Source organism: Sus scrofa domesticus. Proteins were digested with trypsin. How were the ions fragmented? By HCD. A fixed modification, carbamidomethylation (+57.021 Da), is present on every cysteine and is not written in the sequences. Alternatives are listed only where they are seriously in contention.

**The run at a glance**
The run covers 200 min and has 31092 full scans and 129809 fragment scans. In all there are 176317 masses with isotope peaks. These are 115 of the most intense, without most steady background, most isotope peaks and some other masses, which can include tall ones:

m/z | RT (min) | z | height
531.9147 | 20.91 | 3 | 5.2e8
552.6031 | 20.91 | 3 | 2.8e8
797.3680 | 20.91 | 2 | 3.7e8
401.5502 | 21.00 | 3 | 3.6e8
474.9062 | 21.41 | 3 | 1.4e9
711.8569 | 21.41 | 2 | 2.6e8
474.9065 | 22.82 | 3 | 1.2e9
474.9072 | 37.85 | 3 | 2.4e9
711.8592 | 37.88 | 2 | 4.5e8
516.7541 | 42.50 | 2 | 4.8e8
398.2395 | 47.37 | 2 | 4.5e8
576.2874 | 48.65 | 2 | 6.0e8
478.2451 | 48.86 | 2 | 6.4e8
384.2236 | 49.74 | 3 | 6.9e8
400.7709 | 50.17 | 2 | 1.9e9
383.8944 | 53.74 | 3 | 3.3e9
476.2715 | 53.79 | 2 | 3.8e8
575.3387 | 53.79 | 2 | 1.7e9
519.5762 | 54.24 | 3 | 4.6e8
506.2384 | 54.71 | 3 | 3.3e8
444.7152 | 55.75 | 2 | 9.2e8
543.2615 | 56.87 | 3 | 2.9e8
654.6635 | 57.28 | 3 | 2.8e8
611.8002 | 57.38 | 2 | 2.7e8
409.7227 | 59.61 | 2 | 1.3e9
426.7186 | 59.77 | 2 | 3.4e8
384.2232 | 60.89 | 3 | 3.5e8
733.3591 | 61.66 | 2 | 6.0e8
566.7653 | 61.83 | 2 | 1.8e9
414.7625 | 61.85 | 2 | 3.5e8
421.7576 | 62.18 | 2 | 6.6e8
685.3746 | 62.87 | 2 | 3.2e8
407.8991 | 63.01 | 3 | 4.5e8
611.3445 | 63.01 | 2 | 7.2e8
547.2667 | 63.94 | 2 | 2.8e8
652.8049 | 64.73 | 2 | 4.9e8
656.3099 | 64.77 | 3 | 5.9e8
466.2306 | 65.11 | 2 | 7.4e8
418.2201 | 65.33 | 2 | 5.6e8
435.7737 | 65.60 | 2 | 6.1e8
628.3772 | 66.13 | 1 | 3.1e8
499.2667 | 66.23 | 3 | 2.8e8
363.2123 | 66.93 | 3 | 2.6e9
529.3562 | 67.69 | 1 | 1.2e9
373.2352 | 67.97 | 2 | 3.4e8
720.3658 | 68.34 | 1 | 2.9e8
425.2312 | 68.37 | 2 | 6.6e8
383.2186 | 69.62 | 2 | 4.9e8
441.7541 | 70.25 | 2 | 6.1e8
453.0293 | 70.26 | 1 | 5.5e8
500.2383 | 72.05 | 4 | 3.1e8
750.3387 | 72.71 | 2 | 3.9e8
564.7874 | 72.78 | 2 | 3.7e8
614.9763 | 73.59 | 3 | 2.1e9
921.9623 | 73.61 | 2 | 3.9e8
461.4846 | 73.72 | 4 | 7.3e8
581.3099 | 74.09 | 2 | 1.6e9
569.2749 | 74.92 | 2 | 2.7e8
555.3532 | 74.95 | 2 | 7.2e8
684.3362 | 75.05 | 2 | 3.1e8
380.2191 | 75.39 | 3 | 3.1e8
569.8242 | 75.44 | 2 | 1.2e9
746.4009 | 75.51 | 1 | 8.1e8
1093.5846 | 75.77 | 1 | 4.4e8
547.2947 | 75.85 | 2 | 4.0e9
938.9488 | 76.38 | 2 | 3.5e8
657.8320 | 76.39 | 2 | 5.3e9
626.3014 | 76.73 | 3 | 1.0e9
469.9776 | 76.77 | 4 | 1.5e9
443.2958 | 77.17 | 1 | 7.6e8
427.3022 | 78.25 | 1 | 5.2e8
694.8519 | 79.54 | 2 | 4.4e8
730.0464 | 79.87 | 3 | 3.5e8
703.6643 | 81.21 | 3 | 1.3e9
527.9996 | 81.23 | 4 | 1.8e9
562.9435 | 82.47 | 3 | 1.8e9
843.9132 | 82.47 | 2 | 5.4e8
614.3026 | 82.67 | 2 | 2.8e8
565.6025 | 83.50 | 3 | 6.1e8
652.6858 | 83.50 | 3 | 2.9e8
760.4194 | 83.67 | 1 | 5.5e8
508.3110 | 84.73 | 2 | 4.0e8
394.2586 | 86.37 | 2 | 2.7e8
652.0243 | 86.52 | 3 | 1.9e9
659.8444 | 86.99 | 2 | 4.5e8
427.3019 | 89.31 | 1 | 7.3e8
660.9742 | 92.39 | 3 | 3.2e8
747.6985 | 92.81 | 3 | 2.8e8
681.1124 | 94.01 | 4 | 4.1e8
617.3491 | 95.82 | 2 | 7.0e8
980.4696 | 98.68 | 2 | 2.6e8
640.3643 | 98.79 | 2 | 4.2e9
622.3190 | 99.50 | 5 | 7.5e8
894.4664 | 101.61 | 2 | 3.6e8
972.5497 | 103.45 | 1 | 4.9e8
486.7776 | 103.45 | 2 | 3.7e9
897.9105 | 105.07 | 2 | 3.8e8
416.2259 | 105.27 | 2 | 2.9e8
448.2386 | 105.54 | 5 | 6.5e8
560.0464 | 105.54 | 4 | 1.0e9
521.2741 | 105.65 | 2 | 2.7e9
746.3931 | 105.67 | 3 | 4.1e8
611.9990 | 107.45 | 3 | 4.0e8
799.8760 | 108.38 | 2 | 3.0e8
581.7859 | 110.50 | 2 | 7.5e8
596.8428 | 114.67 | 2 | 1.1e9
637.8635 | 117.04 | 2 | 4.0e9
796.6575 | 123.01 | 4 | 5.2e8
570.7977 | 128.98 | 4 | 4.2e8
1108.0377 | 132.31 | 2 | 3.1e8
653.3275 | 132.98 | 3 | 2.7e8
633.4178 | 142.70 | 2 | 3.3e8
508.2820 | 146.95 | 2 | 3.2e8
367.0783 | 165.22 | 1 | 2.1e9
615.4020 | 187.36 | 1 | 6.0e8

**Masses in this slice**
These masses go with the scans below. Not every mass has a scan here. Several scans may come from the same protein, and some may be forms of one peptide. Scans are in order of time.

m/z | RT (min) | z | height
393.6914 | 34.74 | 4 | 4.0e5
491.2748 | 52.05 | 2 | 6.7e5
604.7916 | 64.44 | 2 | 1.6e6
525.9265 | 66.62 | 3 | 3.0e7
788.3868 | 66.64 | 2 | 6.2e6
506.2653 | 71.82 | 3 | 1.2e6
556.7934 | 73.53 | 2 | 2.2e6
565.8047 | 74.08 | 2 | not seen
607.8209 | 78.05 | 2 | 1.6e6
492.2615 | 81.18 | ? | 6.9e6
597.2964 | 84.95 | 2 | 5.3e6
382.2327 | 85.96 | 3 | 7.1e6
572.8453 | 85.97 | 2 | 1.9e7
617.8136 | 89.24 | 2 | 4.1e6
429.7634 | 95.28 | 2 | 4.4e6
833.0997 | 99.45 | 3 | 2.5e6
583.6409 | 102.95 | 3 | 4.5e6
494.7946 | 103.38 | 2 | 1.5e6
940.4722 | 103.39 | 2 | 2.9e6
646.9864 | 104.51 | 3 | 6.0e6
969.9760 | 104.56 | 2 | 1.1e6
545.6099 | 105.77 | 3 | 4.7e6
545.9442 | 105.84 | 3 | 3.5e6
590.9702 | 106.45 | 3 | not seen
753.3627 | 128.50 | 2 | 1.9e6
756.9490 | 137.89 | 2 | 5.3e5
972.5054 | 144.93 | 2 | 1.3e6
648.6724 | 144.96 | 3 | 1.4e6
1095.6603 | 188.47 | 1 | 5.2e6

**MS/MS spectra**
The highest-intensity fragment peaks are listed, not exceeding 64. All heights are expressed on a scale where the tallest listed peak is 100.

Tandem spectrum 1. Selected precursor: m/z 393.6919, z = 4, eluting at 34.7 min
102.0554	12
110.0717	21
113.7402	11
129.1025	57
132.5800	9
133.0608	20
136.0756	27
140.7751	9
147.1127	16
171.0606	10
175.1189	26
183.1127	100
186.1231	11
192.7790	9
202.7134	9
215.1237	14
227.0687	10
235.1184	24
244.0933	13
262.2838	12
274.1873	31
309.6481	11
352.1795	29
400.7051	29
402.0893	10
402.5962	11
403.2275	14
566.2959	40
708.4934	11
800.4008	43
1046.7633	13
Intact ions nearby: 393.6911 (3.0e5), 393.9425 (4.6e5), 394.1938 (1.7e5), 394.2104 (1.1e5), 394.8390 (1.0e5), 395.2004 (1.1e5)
Identified fragments:
y1 +R 175.1189
y2 +V 274.1873
y3 +E 403.2275
y4 +Y 566.2959
y5^2 +H 352.1795
y5^3 235.1184
y6 +P 800.4008
y6^2 400.7051
a1 102.0554
int. GK 186.1231
int. DQ 244.0933
Imm-H 110.0717
Imm-Y 136.0756
Candidate peptides:
1) EVDQDGKPHYEVR, confident, 99%
Protein: Dipeptidyl peptidase 3 (DPP3, A0A8D1Y2W8)

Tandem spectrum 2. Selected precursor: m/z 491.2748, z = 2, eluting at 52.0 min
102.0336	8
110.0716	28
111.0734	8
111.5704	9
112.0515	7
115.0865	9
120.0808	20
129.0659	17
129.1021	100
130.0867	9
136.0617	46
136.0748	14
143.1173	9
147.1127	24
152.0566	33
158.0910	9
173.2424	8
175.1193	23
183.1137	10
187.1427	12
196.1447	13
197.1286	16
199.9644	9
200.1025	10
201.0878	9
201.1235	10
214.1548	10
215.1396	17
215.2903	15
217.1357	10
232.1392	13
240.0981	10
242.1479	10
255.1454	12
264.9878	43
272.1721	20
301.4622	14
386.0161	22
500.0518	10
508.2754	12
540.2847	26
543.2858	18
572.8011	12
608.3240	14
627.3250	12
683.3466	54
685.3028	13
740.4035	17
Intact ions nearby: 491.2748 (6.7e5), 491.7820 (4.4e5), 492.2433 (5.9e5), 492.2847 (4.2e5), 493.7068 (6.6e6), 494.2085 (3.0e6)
Identified fragments:
y1 +R 175.1193
y2 +P 272.1721
y5 +PGN 540.2847
y6 +S 627.3250
y7 +L 740.4035
b2 +QL 242.1479
y1-17 158.0910
y2-17 255.1454
a2 214.1548
Candidate peptides:
1) QLLSPGNPR, confident, 99%
Protein: a variant or close relative of Tyrosine-protein kinase (LYN, A0A0B8RVQ8)

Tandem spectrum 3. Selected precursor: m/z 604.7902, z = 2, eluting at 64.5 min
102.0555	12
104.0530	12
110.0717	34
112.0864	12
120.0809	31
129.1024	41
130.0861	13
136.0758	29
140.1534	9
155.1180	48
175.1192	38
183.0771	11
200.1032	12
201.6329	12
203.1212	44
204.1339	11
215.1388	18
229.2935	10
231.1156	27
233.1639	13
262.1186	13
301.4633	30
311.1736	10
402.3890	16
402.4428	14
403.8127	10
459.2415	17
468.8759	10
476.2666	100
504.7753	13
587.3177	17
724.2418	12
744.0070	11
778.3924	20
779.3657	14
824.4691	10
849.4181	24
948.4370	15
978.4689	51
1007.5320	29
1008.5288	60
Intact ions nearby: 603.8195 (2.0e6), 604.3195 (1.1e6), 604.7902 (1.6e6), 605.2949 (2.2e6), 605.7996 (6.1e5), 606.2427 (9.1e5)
Identified fragments:
y1 +R 175.1192
y6 778.3924
y7 +A 849.4181
y8 +E 978.4689
b2 +VM 231.1156
a2 203.1212
Imm-E 102.0555
Imm-M 104.0530
Imm-R-17 112.0864
Imm-F 120.0809
Candidate peptides:
1) VMEAFQQAER, probable, 90%
Protein: 2-oxoisovalerate dehydrogenase subunit alpha (TMEM91, A0A8D1LSX8)

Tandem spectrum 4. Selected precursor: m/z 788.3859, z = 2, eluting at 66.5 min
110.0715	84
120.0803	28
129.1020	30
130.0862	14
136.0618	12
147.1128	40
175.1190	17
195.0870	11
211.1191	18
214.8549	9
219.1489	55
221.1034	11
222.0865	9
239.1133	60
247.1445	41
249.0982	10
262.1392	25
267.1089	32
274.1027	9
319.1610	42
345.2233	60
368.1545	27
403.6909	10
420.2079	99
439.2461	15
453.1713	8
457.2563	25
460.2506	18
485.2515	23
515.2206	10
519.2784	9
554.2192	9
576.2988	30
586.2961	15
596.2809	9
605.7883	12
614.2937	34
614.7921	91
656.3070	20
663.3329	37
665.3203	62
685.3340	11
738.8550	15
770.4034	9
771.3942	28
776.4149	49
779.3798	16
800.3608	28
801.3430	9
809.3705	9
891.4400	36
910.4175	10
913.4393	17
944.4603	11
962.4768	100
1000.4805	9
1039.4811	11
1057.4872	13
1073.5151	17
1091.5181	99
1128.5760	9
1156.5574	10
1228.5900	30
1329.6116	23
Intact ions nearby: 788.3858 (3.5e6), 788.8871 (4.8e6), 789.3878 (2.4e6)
Identified fragments:
y1 +K 147.1128
y2 +D 262.1392
y3 +G 319.1610
y4 +T 420.2079
y5 +V 519.2784
y6 +G 576.2988
y7 +S 663.3329
y8 +L 776.4149
y9 +D 891.4400
y10 +A 962.4768
y11 +E 1091.5181
y12 +H 1228.5900
y12^2 614.7921
y13 +T 1329.6116
y13^2 665.3203
y14^2 +F 738.8550
b2 +VF 247.1445
b4 +TH 485.2515
b5 +E 614.2937
b6 +A 685.3340
b7 +D 800.3608
b8 +L 913.4393
b9 +S 1000.4805
b10 +G 1057.4872
b11 +V 1156.5574
y1-18 129.1020
y1-17 130.0862
y10-18 944.4603
y11-18 1073.5151
y12-18^2 605.7883
y13-18^2 656.3070
b5-18 596.2809
b10-18 1039.4811
a2 219.1489
a4 457.2563
a5 586.2961
a11 1128.5760
precursor-18^2 779.3798
int. TH-28 211.1191
int. TH-18 221.1034
int. TH 239.1133
int. HE-18 249.0982
int. HE 267.1089
int. TGD 274.1027
int. THE 368.1545
int. HEAD 453.1713
Imm-H 110.0715
Imm-F 120.0803
Candidate peptides:
1) VFTHEADLSGVTGDK, confident, 99%
Protein: Serpin domain-containing protein (LOC106504545, F1SCC9)

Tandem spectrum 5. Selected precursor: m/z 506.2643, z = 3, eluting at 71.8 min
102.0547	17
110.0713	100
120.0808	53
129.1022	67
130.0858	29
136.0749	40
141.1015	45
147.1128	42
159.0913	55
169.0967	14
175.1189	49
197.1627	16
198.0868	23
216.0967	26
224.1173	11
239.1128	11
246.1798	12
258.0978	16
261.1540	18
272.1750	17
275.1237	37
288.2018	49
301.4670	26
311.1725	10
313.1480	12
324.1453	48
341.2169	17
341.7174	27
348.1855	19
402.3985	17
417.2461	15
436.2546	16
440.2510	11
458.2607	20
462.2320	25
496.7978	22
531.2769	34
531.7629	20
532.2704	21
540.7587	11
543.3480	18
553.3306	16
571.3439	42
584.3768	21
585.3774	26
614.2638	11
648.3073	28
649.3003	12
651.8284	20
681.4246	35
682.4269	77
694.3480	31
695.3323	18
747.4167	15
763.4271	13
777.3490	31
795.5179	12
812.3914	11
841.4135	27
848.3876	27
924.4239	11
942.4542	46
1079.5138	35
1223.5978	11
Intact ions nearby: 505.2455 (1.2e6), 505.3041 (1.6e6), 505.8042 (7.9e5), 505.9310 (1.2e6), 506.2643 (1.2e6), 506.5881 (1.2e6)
Identified fragments:
y1 +K 147.1128
y2 +N 261.1540
y3 +S 348.1855
y4 +N 462.2320
y5 +W 648.3073
y6 +E 777.3490
y7 +A 848.3876
y12^2 694.3480
b4 458.2607
b5 +L 571.3439
y1-18 129.1022
y1-17 130.0858
b4-18 440.2510
b5-18 553.3306
a5 543.3480
Imm-E 102.0547
Imm-W 159.0913
Candidate peptides:
1) KSELLPAEWNSNK with an M+1 precursor, confident, 99%
Protein: Proteasome inhibitor PI31 subunit (PSMF1, A0A8W4FHK5)

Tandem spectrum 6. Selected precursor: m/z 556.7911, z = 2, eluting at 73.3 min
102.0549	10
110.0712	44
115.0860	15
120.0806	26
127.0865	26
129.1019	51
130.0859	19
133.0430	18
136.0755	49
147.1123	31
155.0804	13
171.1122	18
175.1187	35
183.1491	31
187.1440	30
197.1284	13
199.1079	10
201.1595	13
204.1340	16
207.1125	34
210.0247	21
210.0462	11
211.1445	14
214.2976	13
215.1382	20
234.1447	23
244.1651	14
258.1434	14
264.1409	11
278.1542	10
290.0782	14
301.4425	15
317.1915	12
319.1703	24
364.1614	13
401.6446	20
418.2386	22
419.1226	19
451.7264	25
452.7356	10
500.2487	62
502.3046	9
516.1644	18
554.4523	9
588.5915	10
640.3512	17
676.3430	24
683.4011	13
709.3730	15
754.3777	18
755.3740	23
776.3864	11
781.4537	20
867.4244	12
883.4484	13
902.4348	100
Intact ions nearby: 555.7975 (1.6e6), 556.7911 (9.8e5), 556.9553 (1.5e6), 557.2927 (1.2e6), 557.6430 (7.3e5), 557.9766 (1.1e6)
Identified fragments:
y1 +R 175.1187
y3 +AA 317.1915
y6 +MID 676.3430
y8 +PE 902.4348
y8^2 451.7264
y9^2 +P 500.2487
b2 +IP 211.1445
b8 867.4244
a2 183.1491
Imm-E 102.0549
Candidate peptides:
1) IPPEMIDAAR, confident, 98%
Protein: Family with sequence similarity 162 member B (A0A8D1FSK6)

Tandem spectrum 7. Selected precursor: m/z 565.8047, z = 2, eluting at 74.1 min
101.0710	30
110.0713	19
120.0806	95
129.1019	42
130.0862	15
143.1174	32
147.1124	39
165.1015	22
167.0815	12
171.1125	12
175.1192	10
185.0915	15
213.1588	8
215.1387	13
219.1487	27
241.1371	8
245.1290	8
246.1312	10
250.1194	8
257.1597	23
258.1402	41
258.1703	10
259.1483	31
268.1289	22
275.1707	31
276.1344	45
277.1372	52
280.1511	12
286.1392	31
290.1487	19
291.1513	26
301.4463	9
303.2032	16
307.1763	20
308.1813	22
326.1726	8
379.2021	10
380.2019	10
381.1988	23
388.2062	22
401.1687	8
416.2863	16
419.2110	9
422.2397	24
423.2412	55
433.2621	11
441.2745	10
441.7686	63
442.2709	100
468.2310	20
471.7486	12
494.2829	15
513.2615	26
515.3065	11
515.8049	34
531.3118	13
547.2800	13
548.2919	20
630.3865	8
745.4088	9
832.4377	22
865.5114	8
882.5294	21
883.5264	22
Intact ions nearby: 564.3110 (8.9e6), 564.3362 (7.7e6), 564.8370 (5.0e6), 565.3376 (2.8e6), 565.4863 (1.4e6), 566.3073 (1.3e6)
Identified fragments:
y1 +K 147.1124
y3 +GV 303.2032
y4 +I 416.2863
y5 +D 531.3118
y6 +V 630.3865
y7 +D 745.4088
y8 +S 832.4377
b2 +GL 171.1125
y1-18 129.1019
y1-17 130.0862
y6-17^2 307.1763
y9-18^2 471.7486
a2 143.1174
Imm-Q 101.0710
Candidate peptides:
1) GLQSDVDIGVK, confident, 99%
Protein: Calponin-2 (CNN2, Q08094)

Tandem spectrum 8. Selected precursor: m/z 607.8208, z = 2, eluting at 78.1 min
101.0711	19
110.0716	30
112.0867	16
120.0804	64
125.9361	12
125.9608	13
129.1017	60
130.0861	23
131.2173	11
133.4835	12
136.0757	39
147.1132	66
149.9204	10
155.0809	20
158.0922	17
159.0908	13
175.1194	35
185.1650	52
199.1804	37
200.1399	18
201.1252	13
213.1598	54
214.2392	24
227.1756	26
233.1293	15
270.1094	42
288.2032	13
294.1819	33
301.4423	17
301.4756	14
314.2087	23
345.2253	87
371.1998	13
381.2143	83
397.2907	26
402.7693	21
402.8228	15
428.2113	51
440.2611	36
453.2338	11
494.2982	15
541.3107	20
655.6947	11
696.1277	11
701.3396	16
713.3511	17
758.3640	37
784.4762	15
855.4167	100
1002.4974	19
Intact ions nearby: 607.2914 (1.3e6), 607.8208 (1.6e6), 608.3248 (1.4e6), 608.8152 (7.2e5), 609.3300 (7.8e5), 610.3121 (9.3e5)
Identified fragments:
y1 +R 175.1194
y4 +PPA 440.2611
y5 +T 541.3107
y6 +C 701.3396
y7 +G 758.3640
y8 +P 855.4167
y8^2 428.2113
b2 +VL 213.1598
y1-17 158.0922
a2 185.1650
Imm-R-17 112.0867
Imm-F 120.0804
Candidate peptides:
1) VLFPGCTPPAR, confident, 99%
Protein: Microtubule-associated protein 1S (A0A8D1NQA4)

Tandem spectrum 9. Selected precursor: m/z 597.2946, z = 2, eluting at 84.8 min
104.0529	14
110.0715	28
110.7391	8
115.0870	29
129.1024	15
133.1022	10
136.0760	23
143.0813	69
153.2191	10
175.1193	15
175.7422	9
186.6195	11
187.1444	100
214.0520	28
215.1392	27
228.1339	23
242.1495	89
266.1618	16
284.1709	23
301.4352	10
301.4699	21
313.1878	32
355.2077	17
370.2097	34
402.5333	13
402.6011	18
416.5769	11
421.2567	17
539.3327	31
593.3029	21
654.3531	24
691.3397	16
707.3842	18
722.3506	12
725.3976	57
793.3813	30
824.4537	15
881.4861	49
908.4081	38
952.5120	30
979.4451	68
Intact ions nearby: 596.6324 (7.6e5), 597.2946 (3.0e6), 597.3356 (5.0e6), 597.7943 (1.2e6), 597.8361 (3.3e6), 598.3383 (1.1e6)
Identified fragments:
y1 +R 175.1193
y3 +VF 421.2567
y5 +GD 593.3029
y6 +E 722.3506
y7 +A 793.3813
y8 +D 908.4081
y9 +A 979.4451
b2 +TL 215.1392
a2 187.1444
Candidate peptides:
1) TLADAEGDVFR, confident, 99%
Protein: Methylmalonate-semialdehyde/malonate-semialdehyde dehydrogenase [acylating], mitochondrial (ALDH6A1, A0A8D1DYX8)

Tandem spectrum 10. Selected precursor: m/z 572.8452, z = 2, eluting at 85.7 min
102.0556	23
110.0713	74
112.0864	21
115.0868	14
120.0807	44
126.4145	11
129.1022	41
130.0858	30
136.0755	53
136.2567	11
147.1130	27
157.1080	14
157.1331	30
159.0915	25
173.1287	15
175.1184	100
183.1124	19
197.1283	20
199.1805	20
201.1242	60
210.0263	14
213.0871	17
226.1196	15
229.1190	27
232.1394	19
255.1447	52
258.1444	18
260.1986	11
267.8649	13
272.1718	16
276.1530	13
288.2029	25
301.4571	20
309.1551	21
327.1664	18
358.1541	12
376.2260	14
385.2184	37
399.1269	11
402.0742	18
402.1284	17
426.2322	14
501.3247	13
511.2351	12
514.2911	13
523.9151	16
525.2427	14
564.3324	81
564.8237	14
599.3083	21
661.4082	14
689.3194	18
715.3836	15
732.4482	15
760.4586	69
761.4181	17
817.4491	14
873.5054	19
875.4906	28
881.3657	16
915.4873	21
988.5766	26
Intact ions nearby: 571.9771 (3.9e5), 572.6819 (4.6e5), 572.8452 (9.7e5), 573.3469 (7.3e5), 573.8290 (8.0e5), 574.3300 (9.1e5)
Identified fragments:
y1 +R 175.1184
y2 +P 272.1718
y5 +LYL 661.4082
y6 +V 760.4586
y7 +D 875.4906
y8 +I 988.5766
b3 +RID 385.2184
b7 873.5054
y1-18 157.1080
y2-17 255.1447
precursor-17^2 564.3324
Imm-R-17 112.0864
Imm-Y 136.0755
Candidate peptides:
1) RIDVLYLPR, confident, 99%
Protein: Serpin domain-containing protein (LOC106504545, F1SCC9)

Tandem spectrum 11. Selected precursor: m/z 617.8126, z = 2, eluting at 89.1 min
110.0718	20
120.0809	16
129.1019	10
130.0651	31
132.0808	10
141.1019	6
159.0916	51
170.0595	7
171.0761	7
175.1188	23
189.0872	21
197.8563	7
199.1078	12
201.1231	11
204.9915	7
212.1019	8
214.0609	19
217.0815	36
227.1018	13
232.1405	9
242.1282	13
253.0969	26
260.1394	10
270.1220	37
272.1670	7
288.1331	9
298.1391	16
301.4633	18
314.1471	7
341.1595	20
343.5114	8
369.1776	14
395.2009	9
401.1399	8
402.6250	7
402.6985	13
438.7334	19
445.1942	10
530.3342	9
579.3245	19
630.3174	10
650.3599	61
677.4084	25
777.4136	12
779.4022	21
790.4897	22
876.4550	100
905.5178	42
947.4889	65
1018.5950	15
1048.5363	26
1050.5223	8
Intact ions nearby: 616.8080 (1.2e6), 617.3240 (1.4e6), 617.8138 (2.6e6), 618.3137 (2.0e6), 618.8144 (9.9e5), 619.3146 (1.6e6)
Identified fragments:
y1 +R 175.1188
y2 +G 232.1405
y3 +Y 395.2009
y5 +AL 579.3245
y6 +A 650.3599
y7 +E 779.4022
y8 +P 876.4550
y8^2 438.7334
y9 +A 947.4889
y10 +T 1048.5363
b2 +WT 288.1331
b2-18 270.1220
b3-18 341.1595
a2 260.1394
int. PE-28 199.1078
int. PE 227.1018
int. APE 298.1391
int. APEA 369.1776
Imm-W 159.0916
Candidate peptides:
1) WTAPEAALYGR, confident, 99%
Protein: a variant or close relative of Tyrosine-protein kinase (LYN, A0A0B8RVQ8)

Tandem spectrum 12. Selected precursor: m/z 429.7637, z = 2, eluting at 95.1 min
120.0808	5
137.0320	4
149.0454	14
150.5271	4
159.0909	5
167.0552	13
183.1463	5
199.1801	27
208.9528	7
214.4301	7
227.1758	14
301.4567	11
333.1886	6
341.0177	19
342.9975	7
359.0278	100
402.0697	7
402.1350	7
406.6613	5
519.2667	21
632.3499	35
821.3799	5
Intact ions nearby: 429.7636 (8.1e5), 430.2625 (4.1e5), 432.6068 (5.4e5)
Identified fragments:
y3 +TGR 333.1886
y4 +W 519.2667
y5 +L 632.3499
b2 +IL 227.1758
a2 199.1801
Imm-W 159.0909
Candidate peptides:
1) ILLWTGR, probable, 95%
Protein: Family with sequence similarity 162 member B (A0A8D1FSK6)

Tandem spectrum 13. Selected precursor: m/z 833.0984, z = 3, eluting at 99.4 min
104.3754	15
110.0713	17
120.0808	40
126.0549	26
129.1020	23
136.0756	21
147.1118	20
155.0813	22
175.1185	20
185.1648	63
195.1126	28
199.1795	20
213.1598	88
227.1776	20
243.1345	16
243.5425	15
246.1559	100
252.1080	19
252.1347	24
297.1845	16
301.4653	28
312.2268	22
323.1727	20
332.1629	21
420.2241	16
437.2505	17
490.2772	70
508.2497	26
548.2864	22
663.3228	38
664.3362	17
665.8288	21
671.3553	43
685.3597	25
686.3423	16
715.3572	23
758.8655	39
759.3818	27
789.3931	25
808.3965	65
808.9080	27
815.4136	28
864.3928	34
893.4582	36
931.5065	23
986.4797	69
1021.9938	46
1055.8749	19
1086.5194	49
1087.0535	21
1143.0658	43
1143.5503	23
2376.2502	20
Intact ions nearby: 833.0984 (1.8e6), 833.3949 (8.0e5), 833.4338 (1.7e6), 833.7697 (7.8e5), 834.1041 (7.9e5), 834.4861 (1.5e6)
Identified fragments:
y1 +R 175.1185
y2 +A 246.1559
y6 671.3553
y13^2 665.8288
y14^2 +V 715.3572
y15^2 +S 758.8655
y16^2 +V 808.3965
y18^2 +GL 893.4582
y20^2 +GE 986.4797
y21^2 +A 1021.9938
y22^2 +E 1086.5194
y23^2 +L 1143.0658
b2 +VL 213.1598
a2 185.1648
int. LE 243.1345
Candidate peptides:
1) VLLEAGEGLVSVTPTTGSDGRPDAR, confident, 99%
Protein: Dipeptidyl peptidase 3 (DPP3, A0A8D1Y2W8)

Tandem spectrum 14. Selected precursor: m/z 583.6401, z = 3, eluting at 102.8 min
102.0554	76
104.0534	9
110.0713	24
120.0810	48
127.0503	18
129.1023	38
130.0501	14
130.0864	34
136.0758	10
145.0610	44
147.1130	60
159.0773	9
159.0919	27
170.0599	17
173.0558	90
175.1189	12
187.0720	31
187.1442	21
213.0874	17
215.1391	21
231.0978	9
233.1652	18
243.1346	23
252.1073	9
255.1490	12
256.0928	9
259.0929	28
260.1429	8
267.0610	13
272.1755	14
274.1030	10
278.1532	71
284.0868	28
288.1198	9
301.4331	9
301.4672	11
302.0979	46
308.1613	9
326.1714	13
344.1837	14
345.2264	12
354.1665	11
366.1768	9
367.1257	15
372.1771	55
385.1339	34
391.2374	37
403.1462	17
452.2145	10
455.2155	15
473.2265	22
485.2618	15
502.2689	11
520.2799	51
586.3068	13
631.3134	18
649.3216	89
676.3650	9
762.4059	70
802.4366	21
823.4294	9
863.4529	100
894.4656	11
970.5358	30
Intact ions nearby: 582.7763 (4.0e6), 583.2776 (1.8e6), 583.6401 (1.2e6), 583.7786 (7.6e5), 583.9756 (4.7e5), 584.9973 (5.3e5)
Identified fragments:
y1 +R 175.1189
y3 +IG 345.2264
y7 802.4366
y9 +PA 970.5358
a2 272.1755
Imm-E 102.0554
Imm-H 110.0713
Imm-W 159.0919
Candidate peptides:
1) WIDIHNPATNELIGR, probable, 90%
Protein: Methylmalonate-semialdehyde/malonate-semialdehyde dehydrogenase [acylating], mitochondrial (ALDH6A1, A0A8D1DYX8)

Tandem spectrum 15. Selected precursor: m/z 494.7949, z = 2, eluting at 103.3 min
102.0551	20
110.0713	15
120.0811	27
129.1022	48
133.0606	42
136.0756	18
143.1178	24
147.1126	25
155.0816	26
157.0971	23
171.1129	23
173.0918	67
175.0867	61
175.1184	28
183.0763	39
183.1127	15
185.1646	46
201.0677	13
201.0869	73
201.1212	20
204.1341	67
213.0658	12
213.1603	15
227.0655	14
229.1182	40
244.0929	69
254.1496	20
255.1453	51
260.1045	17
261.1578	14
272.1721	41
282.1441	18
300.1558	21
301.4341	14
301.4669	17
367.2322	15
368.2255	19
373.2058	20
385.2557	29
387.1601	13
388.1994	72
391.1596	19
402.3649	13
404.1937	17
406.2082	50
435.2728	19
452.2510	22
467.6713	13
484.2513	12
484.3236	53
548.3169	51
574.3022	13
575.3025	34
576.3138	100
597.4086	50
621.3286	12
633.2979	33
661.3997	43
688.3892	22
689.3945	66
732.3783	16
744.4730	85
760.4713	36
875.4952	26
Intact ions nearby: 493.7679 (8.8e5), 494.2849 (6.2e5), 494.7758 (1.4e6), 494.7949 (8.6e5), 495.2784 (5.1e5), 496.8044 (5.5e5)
Compared with scan 10, the neutral mass is about 156.10 Da lighter. The peaks in common include scan 10's y1, y2, y5, y6 and y7. Moved by the same mass: scan 10's b3 to 229.1182 (b2 here).
Identified fragments:
y1 +R 175.1184
y2 +P 272.1721
y3 +L 385.2557
y4 +Y 548.3169
y5 +L 661.3997
y6 +V 760.4713
y7 +D 875.4952
b2 +ID 229.1182
y2-17 255.1453
y3-17 368.2255
a2 201.1212
Imm-Y 136.0756
Candidate peptides:
1) IDVLYLPR, confident, 99%
Protein: Serpin domain-containing protein (LOC106504545, F1SCC9)
Further peaks fit a co-eluting peptide: DQFLVIPR, charge 2, m/z 494.29; its peaks: b2 244.0929, b3 391.1596, y4 484.3236, y5 597.4086, y6 744.4730

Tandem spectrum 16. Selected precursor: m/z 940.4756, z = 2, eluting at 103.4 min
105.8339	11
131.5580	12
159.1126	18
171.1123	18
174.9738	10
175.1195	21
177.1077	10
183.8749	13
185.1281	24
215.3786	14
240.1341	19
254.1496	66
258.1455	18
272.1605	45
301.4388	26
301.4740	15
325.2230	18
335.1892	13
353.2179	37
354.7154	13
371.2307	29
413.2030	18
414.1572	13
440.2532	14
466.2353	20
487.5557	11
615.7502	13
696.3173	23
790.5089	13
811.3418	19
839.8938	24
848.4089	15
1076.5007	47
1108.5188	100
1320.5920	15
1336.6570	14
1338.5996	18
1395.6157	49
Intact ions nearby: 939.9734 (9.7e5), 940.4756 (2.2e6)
Identified fragments:
y3 +TSK 335.1892
y4 +M 466.2353
y6 +TE 696.3173
y7 +D 811.3418
y10 +PSL 1108.5188
y12 +TE 1338.5996
y13 +G 1395.6157
b2 +LA 185.1281
b3 +S 272.1605
b4 +V 371.2307
y12-18 1320.5920
b3-18 254.1496
b4-18 353.2179
int. LG 171.1123
int. ASV-18 240.1341
int. ASV 258.1455
int. PSLD 413.2030
Candidate peptides:
1) LASVLGTEPSLDTEMTSK with an M+1 precursor, confident, 99%
Protein: Dipeptidyl peptidase 3 (DPP3, A0A8D1Y2W8)

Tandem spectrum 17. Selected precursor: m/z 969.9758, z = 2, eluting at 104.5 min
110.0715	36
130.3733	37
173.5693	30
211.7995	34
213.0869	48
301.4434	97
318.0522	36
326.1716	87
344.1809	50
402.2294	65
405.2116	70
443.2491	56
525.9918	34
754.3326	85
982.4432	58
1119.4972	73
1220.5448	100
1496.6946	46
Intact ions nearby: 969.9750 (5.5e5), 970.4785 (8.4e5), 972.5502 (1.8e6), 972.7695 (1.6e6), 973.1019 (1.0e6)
Identified fragments:
y3 +TER 405.2116
y6 +YAD 754.3326
y8 +LD 982.4432
y9 +H 1119.4972
y10 +T 1220.5448
y12 +YL 1496.6946
b3 +ETL 344.1809
b4 +V 443.2491
b2-18 213.0869
b3-18 326.1716
Imm-H 110.0715
Candidate peptides:
1) ETLVYLTHLDYADTER, probable, 90%
Protein: Exportin-1 (XPO1, A0A218PI30)

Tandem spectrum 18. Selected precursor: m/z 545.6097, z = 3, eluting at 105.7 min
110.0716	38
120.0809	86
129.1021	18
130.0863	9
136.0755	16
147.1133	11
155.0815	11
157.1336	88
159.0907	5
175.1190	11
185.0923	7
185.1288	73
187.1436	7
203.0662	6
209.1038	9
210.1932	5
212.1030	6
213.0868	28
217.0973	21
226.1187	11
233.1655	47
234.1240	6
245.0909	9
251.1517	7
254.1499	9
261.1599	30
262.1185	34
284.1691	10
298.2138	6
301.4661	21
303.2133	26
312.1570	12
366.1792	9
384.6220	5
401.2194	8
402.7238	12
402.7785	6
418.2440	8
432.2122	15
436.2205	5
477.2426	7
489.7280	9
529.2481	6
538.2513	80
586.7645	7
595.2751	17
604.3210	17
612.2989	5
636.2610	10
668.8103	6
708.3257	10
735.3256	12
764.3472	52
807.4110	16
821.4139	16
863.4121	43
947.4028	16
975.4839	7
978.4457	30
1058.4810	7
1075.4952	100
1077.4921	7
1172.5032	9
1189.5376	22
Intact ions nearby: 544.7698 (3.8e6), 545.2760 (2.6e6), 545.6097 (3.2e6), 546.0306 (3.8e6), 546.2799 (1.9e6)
Identified fragments:
y1 +K 147.1133
y2 +R 303.2133
y3 +D 418.2440
y4 +W 604.3210
y5 +C 764.3472
y6 +V 863.4121
y6^2 432.2122
y7 +D 978.4457
y7^2 489.7280
y8 +P 1075.4952
y8^2 538.2513
y9 +N 1189.5376
y9^2 595.2751
y10^2 +F 668.8103
b2 +LA 185.1288
b3 +L 298.2138
y1-18 129.1021
y1-17 130.0863
y3-17 401.2194
y8-17 1058.4810
y8-18^2 529.2481
y9-17 1172.5032
y9-17^2 586.7645
a2 157.1336
int. PD-28 185.0923
int. NP 212.1030
int. PD 213.0868
int. LF-28 233.1655
int. FN-28 234.1240
int. LF 261.1599
int. FN 262.1185
int. PDV 312.1570
Imm-F 120.0809
Imm-W 159.0907
Candidate peptides:
1) LALFNPDVCWDRK with an M+1 precursor, confident, 99%
Protein: Cytochrome c oxidase subunit NDUFA4 (A0A4X1TPE6)

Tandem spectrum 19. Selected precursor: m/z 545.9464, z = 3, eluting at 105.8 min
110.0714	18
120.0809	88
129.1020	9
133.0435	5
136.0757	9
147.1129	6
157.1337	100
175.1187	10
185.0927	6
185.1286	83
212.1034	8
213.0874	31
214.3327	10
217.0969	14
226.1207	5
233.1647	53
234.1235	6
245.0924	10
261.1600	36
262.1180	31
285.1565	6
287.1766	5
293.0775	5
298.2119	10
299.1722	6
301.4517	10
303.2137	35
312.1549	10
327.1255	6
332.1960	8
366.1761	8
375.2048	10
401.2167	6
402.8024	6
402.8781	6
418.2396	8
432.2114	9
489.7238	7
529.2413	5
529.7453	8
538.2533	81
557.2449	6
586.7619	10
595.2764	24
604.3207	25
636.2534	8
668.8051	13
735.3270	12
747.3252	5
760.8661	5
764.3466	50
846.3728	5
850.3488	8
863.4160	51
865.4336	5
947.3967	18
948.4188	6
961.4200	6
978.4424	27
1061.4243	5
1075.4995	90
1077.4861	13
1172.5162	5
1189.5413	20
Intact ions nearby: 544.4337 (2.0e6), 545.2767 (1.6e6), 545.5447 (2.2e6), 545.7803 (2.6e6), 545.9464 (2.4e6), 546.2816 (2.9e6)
Identified fragments:
y1 +K 147.1129
y2 +R 303.2137
y3 +D 418.2396
y4 +W 604.3207
y5 +C 764.3466
y6 +V 863.4160
y6^2 432.2114
y7 +D 978.4424
y7^2 489.7238
y8 +P 1075.4995
y8^2 538.2533
y9 +N 1189.5413
y9^2 595.2764
y10^2 +F 668.8051
y12^2 +AL 760.8661
b2 +LA 185.1286
b3 +L 298.2119
y1-18 129.1020
y3-17 401.2167
y5-17 747.3252
y7-17 961.4200
y8-18^2 529.2413
y8-17^2 529.7453
y9-17 1172.5162
y9-17^2 586.7619
a2 157.1337
int. PD-28 185.0927
int. NP 212.1034
int. PD 213.0874
int. LF-28 233.1647
int. FN-28 234.1235
int. LF 261.1600
int. FN 262.1180
int. PDV 312.1549
int. ALF 332.1960
int. LFN 375.2048
Imm-F 120.0809
Imm-C(cam) 133.0435
Candidate peptides:
1) LALFNPDVCWDRK with an M+2 precursor, confident, 99%
Protein: Cytochrome c oxidase subunit NDUFA4 (A0A4X1TPE6)

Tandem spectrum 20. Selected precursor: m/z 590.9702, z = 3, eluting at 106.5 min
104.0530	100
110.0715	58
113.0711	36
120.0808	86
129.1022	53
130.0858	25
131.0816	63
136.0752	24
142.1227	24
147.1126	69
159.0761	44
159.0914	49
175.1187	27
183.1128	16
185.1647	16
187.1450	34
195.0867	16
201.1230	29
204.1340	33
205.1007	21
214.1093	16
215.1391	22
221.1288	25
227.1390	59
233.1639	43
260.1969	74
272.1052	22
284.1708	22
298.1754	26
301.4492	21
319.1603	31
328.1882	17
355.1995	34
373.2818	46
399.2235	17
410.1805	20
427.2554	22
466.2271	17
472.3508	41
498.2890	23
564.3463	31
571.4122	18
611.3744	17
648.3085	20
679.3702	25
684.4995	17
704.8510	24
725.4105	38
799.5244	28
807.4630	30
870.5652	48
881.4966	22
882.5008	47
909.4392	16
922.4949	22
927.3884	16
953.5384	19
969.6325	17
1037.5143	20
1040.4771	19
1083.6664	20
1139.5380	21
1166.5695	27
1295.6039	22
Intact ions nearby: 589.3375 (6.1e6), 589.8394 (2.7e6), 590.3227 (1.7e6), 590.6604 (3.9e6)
Identified fragments:
y1 +R 175.1187
y4 +LYI 564.3463
y5 +D 679.3702
y6 +K 807.4630
y7 +D 922.4949
y8 +D 1037.5143
y9 +E 1166.5695
y10 +E 1295.6039
y10^2 648.3085
y11^2 +L 704.8510
b2 +LT 215.1391
a2 187.1450
Imm-F 120.0808
Imm-Y 136.0752
Candidate peptides:
1) LTFLEEDDKDLYIR with an M+1 precursor, confident, 99%
Protein: Dipeptidyl peptidase 3 (DPP3, A0A8D1Y2W8)

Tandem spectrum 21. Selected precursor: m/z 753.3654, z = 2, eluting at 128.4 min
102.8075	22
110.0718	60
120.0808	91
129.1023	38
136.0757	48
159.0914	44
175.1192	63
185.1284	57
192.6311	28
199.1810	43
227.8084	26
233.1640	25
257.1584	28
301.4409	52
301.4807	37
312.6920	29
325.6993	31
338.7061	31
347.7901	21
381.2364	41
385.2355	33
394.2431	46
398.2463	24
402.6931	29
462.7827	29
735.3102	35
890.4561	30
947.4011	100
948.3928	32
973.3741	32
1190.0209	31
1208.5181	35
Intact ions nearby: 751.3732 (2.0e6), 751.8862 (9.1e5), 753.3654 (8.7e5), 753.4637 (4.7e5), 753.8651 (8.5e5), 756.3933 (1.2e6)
Identified fragments:
y1 +R 175.1192
y7 947.4011
y9 +FN 1208.5181
b2 +LA 185.1284
Imm-F 120.0808
Imm-W 159.0914
Candidate peptides:
1) LALFNPDVCWDR, probable, 90%
Protein: Cytochrome c oxidase subunit NDUFA4 (A0A4X1TPE6)

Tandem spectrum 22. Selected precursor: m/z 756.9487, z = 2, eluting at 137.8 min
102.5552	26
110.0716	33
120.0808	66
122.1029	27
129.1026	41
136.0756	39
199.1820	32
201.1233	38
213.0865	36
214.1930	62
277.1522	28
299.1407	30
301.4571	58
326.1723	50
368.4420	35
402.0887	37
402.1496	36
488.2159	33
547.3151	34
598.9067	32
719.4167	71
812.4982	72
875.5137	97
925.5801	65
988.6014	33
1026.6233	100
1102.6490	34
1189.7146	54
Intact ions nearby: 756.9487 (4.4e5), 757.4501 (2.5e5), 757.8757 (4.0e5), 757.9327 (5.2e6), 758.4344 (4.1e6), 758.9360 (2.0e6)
Identified fragments:
y6 719.4167
y8 +GV 875.5137
y9 +L 988.6014
y10 +N 1102.6490
a2 199.1820
Imm-F 120.0808
Candidate peptides:
1) LISPNLGVVFLNAR, probable, 90%
Protein: Microtubule-associated protein 1S (A0A8D1NQA4)

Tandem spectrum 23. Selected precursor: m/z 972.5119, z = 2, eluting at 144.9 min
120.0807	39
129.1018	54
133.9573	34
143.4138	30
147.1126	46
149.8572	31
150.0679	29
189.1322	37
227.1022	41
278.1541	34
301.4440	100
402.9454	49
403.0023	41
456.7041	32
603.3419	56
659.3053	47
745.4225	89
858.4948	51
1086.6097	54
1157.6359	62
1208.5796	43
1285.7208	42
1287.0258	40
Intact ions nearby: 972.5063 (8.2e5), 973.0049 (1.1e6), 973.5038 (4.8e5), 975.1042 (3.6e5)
Identified fragments:
y1 +K 147.1126
y5 603.3419
y7 +AA 745.4225
y8 +L 858.4948
y10 +DI 1086.6097
y11 +A 1157.6359
y12 +Q 1285.7208
b6 659.3053
y1-18 129.1018
Candidate peptides:
1) DSSQQLQADILAATQNLK, probable, 90%
Protein: Transmembrane protein 119 (I3L7W9)

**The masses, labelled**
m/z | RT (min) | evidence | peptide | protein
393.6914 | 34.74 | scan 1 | EVDQDGKPHYEVR | DPP3
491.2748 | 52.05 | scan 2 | QLLSPGNPR | a variant or close relative of LYN
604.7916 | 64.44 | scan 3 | VMEAFQQAER | TMEM91
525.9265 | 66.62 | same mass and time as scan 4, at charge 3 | VFTHEADLSGVTGDK | Serpin domain-containing protein (F1SCC9)
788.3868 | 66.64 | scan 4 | VFTHEADLSGVTGDK | Serpin domain-containing protein (F1SCC9)
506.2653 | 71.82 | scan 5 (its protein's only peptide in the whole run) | KSELLPAEWNSNK with an M+1 precursor | PSMF1 (rests on one peptide)
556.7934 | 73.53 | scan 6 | IPPEMIDAAR | Family with sequence similarity 162 member B (A0A8D1FSK6)
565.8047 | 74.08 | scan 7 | GLQSDVDIGVK | CNN2
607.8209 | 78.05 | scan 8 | VLFPGCTPPAR | Microtubule-associated protein 1S (A0A8D1NQA4)
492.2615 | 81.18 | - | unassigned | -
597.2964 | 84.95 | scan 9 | TLADAEGDVFR | ALDH6A1
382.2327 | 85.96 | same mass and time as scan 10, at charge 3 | RIDVLYLPR | Serpin domain-containing protein (F1SCC9)
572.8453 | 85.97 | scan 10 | RIDVLYLPR | Serpin domain-containing protein (F1SCC9)
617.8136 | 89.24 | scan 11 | WTAPEAALYGR | a variant or close relative of LYN
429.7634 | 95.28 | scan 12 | ILLWTGR | Family with sequence similarity 162 member B (A0A8D1FSK6)
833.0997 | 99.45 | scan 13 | VLLEAGEGLVSVTPTTGSDGRPDAR | DPP3
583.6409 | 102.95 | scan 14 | WIDIHNPATNELIGR | ALDH6A1
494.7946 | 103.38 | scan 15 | IDVLYLPR | Serpin domain-containing protein (F1SCC9)
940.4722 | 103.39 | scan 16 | LASVLGTEPSLDTEMTSK with an M+1 precursor | DPP3
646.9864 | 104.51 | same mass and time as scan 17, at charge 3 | ETLVYLTHLDYADTER | XPO1
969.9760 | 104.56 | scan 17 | ETLVYLTHLDYADTER | XPO1
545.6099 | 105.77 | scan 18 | LALFNPDVCWDRK with an M+1 precursor | Cytochrome c oxidase subunit NDUFA4 (A0A4X1TPE6)
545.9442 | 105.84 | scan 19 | LALFNPDVCWDRK with an M+2 precursor | Cytochrome c oxidase subunit NDUFA4 (A0A4X1TPE6)
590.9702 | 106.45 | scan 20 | LTFLEEDDKDLYIR with an M+1 precursor | DPP3
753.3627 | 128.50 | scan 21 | LALFNPDVCWDR | Cytochrome c oxidase subunit NDUFA4 (A0A4X1TPE6)
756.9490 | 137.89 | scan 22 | LISPNLGVVFLNAR | Microtubule-associated protein 1S (A0A8D1NQA4)
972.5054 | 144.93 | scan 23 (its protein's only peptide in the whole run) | DSSQQLQADILAATQNLK | Transmembrane protein 119 (I3L7W9) (rests on one peptide)
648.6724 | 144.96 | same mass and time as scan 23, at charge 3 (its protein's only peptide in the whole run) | DSSQQLQADILAATQNLK | Transmembrane protein 119 (I3L7W9) (rests on one peptide)
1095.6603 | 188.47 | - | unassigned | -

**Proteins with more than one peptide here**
- Scans 1, 13, 16 and 20: 4 peptides of Dipeptidyl peptidase 3 (DPP3, A0A8D1Y2W8). These scans cover residues 223-253, 444-457 and 598-622 of its 757 residues.
- Scans 2 and 11: 2 peptides of Tyrosine-protein kinase (LYN, A0A0B8RVQ8) or of its close relatives.
- Scans 4, 10 and 15: 3 peptides of Serpin domain-containing protein (LOC106504545, F1SCC9). These scans cover residues 226-234 and 255-269 of its 339 residues.
- Scans 6 and 12: 2 peptides of Family with sequence similarity 162 member B (A0A8D1FSK6). These scans cover residues 81-87 and 98-107 of its 167 residues.
- Scans 8 and 22: 2 peptides of Microtubule-associated protein 1S (A0A8D1NQA4). These scans cover residues 328-341 and 429-439 of its 1065 residues.
- Scans 9 and 14: 2 peptides of Methylmalonate-semialdehyde/malonate-semialdehyde dehydrogenase [acylating], mitochondrial (ALDH6A1, A0A8D1DYX8). These scans cover residues 55-69 and 129-139 of its 534 residues.
- Scans 18, 19 and 21: 2 peptides of Cytochrome c oxidase subunit NDUFA4 (A0A4X1TPE6). These scans cover residues 91-103 of its 137 residues.